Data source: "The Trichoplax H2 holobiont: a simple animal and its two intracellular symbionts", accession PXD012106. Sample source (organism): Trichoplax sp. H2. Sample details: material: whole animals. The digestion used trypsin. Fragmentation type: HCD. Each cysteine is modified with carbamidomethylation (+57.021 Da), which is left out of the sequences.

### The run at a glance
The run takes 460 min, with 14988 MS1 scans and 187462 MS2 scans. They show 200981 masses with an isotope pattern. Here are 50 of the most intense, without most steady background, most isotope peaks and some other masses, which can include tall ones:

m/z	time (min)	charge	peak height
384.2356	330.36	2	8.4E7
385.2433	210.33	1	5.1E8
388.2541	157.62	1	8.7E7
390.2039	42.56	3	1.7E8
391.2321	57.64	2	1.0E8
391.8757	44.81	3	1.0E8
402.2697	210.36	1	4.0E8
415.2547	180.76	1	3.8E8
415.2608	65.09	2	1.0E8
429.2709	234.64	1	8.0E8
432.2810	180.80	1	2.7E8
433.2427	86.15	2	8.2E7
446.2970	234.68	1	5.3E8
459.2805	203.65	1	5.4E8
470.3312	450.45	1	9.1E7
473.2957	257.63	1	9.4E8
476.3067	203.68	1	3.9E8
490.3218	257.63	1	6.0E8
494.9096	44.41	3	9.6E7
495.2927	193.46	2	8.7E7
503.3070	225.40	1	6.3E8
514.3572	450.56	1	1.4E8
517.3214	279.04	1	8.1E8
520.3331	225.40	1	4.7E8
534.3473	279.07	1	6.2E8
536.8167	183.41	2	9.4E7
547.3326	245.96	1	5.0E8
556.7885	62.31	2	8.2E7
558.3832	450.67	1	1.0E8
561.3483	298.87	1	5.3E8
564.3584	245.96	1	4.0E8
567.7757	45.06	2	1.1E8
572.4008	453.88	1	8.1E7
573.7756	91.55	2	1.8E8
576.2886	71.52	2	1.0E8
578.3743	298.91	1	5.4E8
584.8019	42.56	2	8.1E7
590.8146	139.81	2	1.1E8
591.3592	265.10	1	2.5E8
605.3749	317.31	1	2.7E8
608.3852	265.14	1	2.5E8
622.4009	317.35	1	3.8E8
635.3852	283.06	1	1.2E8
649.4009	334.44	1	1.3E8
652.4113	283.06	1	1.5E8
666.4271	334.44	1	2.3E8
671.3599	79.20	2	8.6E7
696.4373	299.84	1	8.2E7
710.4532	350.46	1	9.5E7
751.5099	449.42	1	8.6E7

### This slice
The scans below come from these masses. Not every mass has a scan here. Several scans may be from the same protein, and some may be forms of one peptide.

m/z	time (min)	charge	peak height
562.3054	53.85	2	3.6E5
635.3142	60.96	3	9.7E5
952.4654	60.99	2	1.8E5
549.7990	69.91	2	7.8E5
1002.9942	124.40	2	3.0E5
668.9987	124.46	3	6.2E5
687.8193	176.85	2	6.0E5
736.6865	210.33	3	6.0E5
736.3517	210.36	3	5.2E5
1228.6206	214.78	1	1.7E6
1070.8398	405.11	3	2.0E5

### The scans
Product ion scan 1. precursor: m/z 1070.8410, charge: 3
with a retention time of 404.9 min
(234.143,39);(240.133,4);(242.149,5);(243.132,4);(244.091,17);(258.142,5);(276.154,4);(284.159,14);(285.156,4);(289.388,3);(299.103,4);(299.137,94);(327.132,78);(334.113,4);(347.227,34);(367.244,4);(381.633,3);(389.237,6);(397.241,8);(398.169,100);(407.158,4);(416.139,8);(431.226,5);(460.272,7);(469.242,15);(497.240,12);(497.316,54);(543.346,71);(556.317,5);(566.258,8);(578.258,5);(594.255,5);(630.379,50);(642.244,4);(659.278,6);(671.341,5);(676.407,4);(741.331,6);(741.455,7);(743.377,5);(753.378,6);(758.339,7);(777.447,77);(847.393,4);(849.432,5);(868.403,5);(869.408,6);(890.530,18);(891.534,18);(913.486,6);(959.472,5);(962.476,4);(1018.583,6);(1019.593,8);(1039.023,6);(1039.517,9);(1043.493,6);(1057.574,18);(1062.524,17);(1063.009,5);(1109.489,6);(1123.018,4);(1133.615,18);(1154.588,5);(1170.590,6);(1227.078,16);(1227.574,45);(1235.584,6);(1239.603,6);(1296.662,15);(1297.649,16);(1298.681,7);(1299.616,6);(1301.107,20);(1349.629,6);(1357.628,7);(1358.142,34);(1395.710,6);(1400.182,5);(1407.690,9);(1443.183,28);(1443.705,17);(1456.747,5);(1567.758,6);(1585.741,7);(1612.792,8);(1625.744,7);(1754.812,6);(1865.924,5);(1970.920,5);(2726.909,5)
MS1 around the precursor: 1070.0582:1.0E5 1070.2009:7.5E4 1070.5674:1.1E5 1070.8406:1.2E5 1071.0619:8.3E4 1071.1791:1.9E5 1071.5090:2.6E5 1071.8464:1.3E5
Top candidate: YYAVNFPLRDGVDDECYDQIFSPVISK (confidence 99%)
From: Histone deacetylase domain-containing protein (TRIADDRAFT_64072, B3S2E2, Trichoplax adhaerens)
Fragment ions: 234.143 -> y2 | 347.227 -> y3 | 543.346 -> y5 | 630.379 -> y6 | 777.447 -> y7 | 890.530 -> y8 | 1018.583 -> y9 | 1133.615 -> y10 | 1296.662 -> y11 | 1585.741 -> y13 | 1227.078 -> y21++ | 1357.628 -> y23++ | 327.132 -> b2 | 398.169 -> b3 | 497.240 -> b4 | 758.339 -> b6 | 1239.603 -> b10 | 1395.710 -> b12 | 1625.744 -> b14 | 1754.812 -> b15 | 1567.758 -> y13-H2O | 594.255 -> b5-NH3 | 741.331 -> b6-NH3 | 299.137 -> a2 | 469.242 -> a4 | 242.149 -> int QI | 244.091 -> int DQ | 284.159 -> int SPV | 285.156 -> int AVN | 367.244 -> int PLR | 397.241 -> int SPVI | 431.226 -> int FSPV | 891.534 -> y8 13C | 1227.574 -> y21++ 13C

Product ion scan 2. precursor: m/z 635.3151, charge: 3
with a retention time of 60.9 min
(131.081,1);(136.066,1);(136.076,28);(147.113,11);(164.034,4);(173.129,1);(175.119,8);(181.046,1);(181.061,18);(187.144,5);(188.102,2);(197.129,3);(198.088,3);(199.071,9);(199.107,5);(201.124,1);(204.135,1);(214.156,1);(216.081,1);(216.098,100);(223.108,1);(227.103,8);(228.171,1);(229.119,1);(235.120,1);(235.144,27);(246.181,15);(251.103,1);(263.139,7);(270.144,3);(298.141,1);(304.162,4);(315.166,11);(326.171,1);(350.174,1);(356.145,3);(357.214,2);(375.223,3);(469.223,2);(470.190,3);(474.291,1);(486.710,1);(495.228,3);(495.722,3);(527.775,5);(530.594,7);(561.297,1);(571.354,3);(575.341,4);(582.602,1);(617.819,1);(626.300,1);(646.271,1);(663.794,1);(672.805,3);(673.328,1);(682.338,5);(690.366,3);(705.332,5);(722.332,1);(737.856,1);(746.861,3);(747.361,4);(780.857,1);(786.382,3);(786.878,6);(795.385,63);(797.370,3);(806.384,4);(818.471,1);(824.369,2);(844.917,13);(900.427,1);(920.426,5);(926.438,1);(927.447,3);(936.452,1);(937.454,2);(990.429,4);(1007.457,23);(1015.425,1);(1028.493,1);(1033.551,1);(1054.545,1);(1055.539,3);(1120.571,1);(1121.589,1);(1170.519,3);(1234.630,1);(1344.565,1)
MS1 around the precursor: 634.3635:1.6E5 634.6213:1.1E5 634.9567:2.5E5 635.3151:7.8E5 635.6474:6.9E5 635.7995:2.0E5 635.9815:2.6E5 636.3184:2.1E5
Top candidate: SQVPEENSTNKDTVEVK (confidence 99%)
From: Histone deacetylase domain-containing protein (TRIADDRAFT_64072, B3S2E2, Trichoplax adhaerens)
Fragment ions: 147.113 -> y1 | 246.181 -> y2 | 375.223 -> y3 | 474.291 -> y4 | 575.341 -> y5 | 690.366 -> y6 | 1033.551 -> y9 | 1234.630 -> y11 | 617.819 -> y11++ | 682.338 -> y12++ | 746.861 -> y13++ | 795.385 -> y14++ | 530.594 -> y14+++ | 844.917 -> y15++ | 216.098 -> b2 | 315.166 -> b3 | 228.171 -> y2-H2O | 357.214 -> y3-H2O | 737.856 -> y13-H2O++ | 786.382 -> y14-H2O++ | 786.878 -> y14-NH3++ | 198.088 -> b2-H2O | 199.071 -> b2-NH3 | 298.141 -> b3-NH3 | 188.102 -> a2 | 173.129 -> int TV-CO | 197.129 -> int VP | 199.107 -> int PE-CO | 201.124 -> int TV | 227.103 -> int PE | 229.119 -> int VE | 326.171 -> int VPE | 356.145 -> int PEE | 470.190 -> int PEEN | 747.361 -> y13++ 13C
Likely also present: VYSNTCQLER [z=2] - 175.119 -> y1 | 263.139 -> b2 | 304.162 -> y2 | 350.174 -> b3 | 705.332 -> y5 | 806.384 -> y6 | 920.426 -> y7 | 1007.457 -> y8 | 1170.519 -> y9

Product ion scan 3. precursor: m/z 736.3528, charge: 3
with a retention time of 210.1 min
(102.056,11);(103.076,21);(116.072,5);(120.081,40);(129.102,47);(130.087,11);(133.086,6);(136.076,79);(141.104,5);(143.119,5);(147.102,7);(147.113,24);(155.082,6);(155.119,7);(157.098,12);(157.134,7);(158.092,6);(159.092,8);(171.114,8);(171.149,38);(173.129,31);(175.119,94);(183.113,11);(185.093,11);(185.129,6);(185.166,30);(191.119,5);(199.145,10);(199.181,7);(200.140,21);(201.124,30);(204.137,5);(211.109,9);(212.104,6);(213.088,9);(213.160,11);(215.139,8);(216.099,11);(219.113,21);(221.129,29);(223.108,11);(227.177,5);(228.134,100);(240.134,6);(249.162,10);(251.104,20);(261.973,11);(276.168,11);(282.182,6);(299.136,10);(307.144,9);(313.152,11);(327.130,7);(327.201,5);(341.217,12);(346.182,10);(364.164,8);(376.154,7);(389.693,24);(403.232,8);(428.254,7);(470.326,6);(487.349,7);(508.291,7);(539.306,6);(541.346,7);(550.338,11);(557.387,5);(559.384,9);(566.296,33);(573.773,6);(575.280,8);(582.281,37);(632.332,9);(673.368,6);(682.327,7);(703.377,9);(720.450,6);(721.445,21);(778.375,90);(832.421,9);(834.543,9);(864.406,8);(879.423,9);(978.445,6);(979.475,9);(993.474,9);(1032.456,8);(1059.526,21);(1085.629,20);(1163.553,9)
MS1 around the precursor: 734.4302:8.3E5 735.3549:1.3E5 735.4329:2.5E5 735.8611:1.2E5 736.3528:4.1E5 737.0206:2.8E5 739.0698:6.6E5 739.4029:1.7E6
Top candidate: LNISPTNMTNQNTPDYIDR (confidence 99%)
From: Histone deacetylase domain-containing protein (TRIADDRAFT_64072, B3S2E2, Trichoplax adhaerens)
Fragment ions: 175.119 -> y1 | 403.232 -> y3 | 566.296 -> y4 | 778.375 -> y6 | 389.693 -> y6++ | 879.423 -> y7 | 993.474 -> y8 | 228.134 -> b2 | 341.217 -> b3 | 428.254 -> b4 | 158.092 -> y1-NH3 | 211.109 -> b2-NH3 | 200.140 -> a2 | 313.152 -> int PTN | 376.154 -> int PDY | 136.076 -> imm Y

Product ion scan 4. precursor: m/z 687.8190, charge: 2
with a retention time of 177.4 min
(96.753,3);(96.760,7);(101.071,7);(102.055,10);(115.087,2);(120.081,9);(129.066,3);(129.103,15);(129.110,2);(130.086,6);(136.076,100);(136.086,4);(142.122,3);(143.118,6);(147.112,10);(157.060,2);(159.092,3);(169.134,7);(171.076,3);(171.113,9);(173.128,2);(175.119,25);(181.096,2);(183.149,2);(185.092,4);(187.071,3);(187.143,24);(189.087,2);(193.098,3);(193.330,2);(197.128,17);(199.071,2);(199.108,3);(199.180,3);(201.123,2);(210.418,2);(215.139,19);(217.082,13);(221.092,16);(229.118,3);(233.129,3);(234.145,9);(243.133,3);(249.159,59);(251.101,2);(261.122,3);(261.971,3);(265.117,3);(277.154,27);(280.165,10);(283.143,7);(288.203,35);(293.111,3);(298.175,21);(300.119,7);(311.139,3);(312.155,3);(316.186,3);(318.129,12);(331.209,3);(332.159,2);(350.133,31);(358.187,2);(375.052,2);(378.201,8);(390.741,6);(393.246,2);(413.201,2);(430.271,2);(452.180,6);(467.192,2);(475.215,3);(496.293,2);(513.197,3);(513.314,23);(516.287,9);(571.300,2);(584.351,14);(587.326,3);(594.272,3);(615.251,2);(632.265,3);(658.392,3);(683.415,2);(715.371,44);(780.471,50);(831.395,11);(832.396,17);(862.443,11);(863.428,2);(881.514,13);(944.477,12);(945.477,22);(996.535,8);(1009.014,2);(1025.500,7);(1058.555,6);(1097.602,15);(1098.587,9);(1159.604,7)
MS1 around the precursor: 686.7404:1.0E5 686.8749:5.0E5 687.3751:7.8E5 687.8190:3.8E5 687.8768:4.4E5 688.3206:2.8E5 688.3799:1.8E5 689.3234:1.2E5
Top candidate: YGEYFPGTGDIR (confidence 99%)
From: Histone deacetylase domain-containing protein (TRIADDRAFT_64072, B3S2E2, Trichoplax adhaerens)
Fragment ions: 175.119 -> y1 | 288.203 -> y2 | 715.371 -> y7 | 358.187 -> y7++ | 862.443 -> y8 | 1025.500 -> y9 | 221.092 -> b2 | 350.133 -> b3 | 513.197 -> b4 | 193.098 -> a2 | 102.055 -> imm E | 120.081 -> imm F | 136.076 -> imm Y
Likely also present: YLTDTPVAPLQR [z=2] - 277.154 -> b2 | 378.201 -> b3 | 513.314 -> y4 | 584.351 -> y5 | 594.272 -> b5 | 683.415 -> y6 | 780.471 -> y7 | 881.514 -> y8

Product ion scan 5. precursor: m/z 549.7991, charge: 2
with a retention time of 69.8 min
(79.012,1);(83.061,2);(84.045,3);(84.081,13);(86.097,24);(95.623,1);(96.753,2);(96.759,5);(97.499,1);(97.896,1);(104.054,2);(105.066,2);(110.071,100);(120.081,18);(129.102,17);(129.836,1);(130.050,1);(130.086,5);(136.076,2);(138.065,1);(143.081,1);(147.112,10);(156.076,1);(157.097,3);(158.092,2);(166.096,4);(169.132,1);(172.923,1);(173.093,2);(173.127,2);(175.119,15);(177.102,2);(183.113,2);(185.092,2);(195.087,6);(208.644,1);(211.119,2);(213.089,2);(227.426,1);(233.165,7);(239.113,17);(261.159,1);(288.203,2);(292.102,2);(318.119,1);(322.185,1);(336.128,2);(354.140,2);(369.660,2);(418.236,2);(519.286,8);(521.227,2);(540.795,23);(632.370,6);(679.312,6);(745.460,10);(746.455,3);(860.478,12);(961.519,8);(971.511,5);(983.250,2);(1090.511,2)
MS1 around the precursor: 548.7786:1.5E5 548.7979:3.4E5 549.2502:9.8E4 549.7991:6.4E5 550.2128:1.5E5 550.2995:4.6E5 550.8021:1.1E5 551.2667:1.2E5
Top candidate: HTDLITAATR (confidence 99%)
From: glutathione transferase (TRIADDRAFT_59619, B3S5H7, Trichoplax adhaerens)
Fragment ions: 175.119 -> y1 | 418.236 -> y4 | 519.286 -> y5 | 632.370 -> y6 | 745.460 -> y7 | 860.478 -> y8 | 961.519 -> y9 | 239.113 -> b2 | 354.140 -> b3 | 158.092 -> y1-NH3 | 336.128 -> b3-H2O | 211.119 -> a2 | 540.795 -> precursor-H2O++ | 143.081 -> int AA | 173.093 -> int TA | 86.097 -> imm L/I | 110.071 -> imm H

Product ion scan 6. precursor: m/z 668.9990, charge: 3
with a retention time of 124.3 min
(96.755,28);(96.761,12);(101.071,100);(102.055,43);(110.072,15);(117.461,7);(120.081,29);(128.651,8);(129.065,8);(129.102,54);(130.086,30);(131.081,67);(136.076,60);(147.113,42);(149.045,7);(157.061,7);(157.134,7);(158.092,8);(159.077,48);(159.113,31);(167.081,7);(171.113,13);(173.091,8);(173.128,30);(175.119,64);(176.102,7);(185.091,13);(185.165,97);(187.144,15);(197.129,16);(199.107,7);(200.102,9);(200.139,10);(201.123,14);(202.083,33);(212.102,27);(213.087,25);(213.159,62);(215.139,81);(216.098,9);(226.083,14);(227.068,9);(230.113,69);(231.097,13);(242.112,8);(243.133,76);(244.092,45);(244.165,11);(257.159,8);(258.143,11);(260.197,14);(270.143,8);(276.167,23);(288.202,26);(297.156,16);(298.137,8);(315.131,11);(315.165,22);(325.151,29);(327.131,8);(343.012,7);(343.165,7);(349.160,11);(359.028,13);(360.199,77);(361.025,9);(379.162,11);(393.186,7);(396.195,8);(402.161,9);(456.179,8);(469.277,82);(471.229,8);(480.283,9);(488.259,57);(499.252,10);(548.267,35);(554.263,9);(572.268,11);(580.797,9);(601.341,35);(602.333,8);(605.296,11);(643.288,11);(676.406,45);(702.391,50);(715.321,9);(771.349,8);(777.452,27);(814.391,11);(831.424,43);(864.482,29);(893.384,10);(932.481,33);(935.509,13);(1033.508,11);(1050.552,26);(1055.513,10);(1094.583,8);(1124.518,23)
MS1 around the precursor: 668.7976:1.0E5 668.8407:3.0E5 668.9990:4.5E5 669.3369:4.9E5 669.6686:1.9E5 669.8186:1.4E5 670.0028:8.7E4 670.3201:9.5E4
Top candidate: IEENTQVSATTETLQGQR (confidence 99%)
From: Histone deacetylase domain-containing protein (TRIADDRAFT_64072, B3S2E2, Trichoplax adhaerens)
Fragment ions: 175.119 -> y1 | 360.199 -> y3 | 488.259 -> y4 | 601.341 -> y5 | 702.391 -> y6 | 831.424 -> y7 | 932.481 -> y8 | 243.133 -> b2 | 715.321 -> b6 | 814.391 -> b7 | 158.092 -> y1-NH3 | 471.229 -> y4-NH3 | 1055.513 -> b10-H2O | 215.139 -> a2 | 258.143 -> int VSA | 297.156 -> int QVS-H2O | 315.165 -> int QVS | 101.071 -> imm Q | 102.055 -> imm E

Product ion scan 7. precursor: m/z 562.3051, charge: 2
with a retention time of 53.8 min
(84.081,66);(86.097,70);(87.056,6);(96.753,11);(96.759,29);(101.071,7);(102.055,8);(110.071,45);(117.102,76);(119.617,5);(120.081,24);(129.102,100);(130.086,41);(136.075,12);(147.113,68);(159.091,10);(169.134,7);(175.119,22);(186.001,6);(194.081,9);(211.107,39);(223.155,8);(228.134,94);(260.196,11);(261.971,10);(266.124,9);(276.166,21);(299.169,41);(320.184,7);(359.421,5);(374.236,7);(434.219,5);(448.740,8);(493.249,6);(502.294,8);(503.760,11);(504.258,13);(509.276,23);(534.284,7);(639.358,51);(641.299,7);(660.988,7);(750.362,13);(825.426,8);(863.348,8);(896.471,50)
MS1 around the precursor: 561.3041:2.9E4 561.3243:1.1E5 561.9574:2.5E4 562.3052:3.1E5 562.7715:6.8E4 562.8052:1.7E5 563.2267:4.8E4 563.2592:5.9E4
Top candidate: VQAWHQNIK (confidence 99%)
From: glutathione transferase (TRIADDRAFT_59619, B3S5H7, Trichoplax adhaerens)
Fragment ions: 147.113 -> y1 | 260.196 -> y2 | 374.236 -> y3 | 502.294 -> y4 | 639.358 -> y5 | 320.184 -> y5++ | 825.426 -> y6 | 896.471 -> y7 | 448.740 -> y7++ | 228.134 -> b2 | 299.169 -> b3 | 750.362 -> b6 | 129.102 -> y1-H2O | 130.086 -> y1-NH3 | 504.258 -> y8-NH3++ | 211.107 -> b2-NH3 | 266.124 -> int HQ | 493.249 -> int HQNI | 84.081 -> imm K-NH3 | 86.097 -> imm L/I | 87.056 -> imm N | 101.071 -> imm Q | 110.071 -> imm H | 159.091 -> imm W

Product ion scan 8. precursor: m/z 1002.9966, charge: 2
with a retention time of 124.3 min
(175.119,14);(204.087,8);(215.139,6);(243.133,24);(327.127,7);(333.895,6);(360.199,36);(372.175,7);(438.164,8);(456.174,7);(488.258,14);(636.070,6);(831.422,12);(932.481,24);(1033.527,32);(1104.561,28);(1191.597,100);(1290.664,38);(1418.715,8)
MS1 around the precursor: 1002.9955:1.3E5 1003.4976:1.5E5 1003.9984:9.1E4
Same neutral mass as scan 6, at another charge and at about the same time. Shared peaks include that scan's b2, y1, y3, y4, y7 and y8.
Top candidate: IEENTQVSATTETLQGQR (confidence 99%)
From: Histone deacetylase domain-containing protein (TRIADDRAFT_64072, B3S2E2, Trichoplax adhaerens)
Fragment ions: 175.119 -> y1 | 360.199 -> y3 | 488.258 -> y4 | 831.422 -> y7 | 932.481 -> y8 | 1033.527 -> y9 | 1104.561 -> y10 | 1191.597 -> y11 | 1290.664 -> y12 | 1418.715 -> y13 | 243.133 -> b2 | 372.175 -> b3 | 215.139 -> a2

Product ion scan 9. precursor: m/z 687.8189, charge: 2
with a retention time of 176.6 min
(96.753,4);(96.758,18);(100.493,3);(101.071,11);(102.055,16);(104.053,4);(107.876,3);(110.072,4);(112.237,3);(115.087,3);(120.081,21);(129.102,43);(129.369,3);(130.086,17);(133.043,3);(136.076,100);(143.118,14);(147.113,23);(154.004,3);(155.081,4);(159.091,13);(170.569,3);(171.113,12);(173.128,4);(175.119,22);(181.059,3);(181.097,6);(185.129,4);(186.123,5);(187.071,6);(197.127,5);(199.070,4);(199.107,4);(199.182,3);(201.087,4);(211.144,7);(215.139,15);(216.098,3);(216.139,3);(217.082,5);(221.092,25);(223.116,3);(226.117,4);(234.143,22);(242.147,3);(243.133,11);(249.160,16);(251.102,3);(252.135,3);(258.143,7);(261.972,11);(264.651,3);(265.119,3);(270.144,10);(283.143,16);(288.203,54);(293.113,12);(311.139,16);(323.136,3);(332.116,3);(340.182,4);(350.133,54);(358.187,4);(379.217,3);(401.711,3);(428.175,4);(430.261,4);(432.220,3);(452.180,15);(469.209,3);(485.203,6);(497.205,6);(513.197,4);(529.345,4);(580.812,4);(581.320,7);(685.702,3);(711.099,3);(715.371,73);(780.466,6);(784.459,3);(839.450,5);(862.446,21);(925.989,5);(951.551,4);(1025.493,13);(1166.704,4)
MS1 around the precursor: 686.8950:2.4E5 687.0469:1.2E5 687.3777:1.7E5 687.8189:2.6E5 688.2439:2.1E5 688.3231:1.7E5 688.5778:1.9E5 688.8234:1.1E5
Same precursor as scan 4. Shared peaks include scan 4's b2, b3, b4, y1, y2, y7, y7++ and y8.
Top candidate: YGEYFPGTGDIR (confidence 99%)
From: Histone deacetylase domain-containing protein (TRIADDRAFT_64072, B3S2E2, Trichoplax adhaerens)
Fragment ions: 175.119 -> y1 | 288.203 -> y2 | 715.371 -> y7 | 358.187 -> y7++ | 862.446 -> y8 | 221.092 -> b2 | 350.133 -> b3 | 513.197 -> b4 | 485.203 -> a4 | 155.081 -> int PG | 187.071 -> int GE | 216.098 -> int GTG | 265.119 -> int EY-CO | 283.143 -> int YF-CO | 293.113 -> int EY | 311.139 -> int YF | 428.175 -> int PGTGD | 497.205 -> int GEYF | 102.055 -> imm E | 120.081 -> imm F | 136.076 -> imm Y

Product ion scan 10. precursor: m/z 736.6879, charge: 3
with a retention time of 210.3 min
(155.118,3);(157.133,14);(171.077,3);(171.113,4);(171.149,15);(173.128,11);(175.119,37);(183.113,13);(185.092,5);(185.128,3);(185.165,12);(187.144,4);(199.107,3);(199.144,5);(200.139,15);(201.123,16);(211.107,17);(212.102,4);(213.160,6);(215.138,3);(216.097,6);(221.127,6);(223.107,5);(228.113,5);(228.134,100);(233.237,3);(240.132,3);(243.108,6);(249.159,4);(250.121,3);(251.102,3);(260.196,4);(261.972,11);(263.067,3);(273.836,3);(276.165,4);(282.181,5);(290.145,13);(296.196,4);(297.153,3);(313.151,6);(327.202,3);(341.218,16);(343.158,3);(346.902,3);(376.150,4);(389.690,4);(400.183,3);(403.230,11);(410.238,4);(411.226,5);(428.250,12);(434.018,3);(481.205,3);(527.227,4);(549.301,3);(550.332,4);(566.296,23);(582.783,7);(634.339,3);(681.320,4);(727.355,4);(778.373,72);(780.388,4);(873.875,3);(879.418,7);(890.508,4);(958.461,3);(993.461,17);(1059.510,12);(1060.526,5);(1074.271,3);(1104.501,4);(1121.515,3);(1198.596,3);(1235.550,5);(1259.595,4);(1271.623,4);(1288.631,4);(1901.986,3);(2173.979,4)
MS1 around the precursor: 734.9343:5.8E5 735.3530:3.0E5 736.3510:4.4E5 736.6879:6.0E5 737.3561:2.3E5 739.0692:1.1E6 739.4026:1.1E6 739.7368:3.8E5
Top candidate: LNISPTNMTNQNTPDYIDR as its M+1 isotope (confidence 98%)
From: Histone deacetylase domain-containing protein (TRIADDRAFT_64072, B3S2E2, Trichoplax adhaerens)
Fragment ions: 175.119 -> y1 | 290.145 -> y2 | 403.230 -> y3 | 566.296 -> y4 | 681.320 -> y5 | 778.373 -> y6 | 389.690 -> y6++ | 879.418 -> y7 | 993.461 -> y8 | 1121.515 -> y9 | 228.134 -> b2 | 341.218 -> b3 | 428.250 -> b4 | 1104.501 -> y9-NH3 | 211.107 -> b2-NH3 | 410.238 -> b4-H2O | 411.226 -> b4-NH3 | 200.139 -> a2 | 171.113 -> int PT-CO | 173.128 -> int IS-CO | 183.113 -> int IS-H2O | 185.092 -> int SP | 199.107 -> int PT | 201.123 -> int IS | 216.097 -> int TN | 243.108 -> int NQ | 313.151 -> int PTN | 376.150 -> int PDY | 400.183 -> int SPTN

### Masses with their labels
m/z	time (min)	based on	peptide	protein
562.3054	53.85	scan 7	VQAWHQNIK	glutathione transferase (B3S5H7)
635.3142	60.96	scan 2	SQVPEENSTNKDTVEVK	Histone deacetylase domain-containing protein (B3S2E2)
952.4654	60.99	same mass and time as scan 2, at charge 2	SQVPEENSTNKDTVEVK	Histone deacetylase domain-containing protein (B3S2E2)
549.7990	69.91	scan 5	HTDLITAATR	glutathione transferase (B3S5H7)
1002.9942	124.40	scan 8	IEENTQVSATTETLQGQR	Histone deacetylase domain-containing protein (B3S2E2)
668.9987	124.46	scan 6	IEENTQVSATTETLQGQR	Histone deacetylase domain-containing protein (B3S2E2)
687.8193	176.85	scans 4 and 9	YGEYFPGTGDIR	Histone deacetylase domain-containing protein (B3S2E2)
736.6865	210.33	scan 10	LNISPTNMTNQNTPDYIDR as its M+1 isotope	Histone deacetylase domain-containing protein (B3S2E2)
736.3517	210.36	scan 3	LNISPTNMTNQNTPDYIDR	Histone deacetylase domain-containing protein (B3S2E2)
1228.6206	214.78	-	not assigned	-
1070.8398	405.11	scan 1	YYAVNFPLRDGVDDECYDQIFSPVISK	Histone deacetylase domain-containing protein (B3S2E2)

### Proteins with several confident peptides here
- Scans 1, 2, 3, 4, 6, 8, 9 and 10: 5 peptides of Histone deacetylase domain-containing protein (TRIADDRAFT_64072, B3S2E2, Trichoplax adhaerens). These scans cover residues 172-183, 192-218, 314-332, 442-459 and 526-542 of its 565 residues.
- Scans 5 and 7: 2 peptides of glutathione transferase (TRIADDRAFT_59619, B3S5H7, Trichoplax adhaerens). These scans cover residues 33-42 and 193-201 of its 231 residues.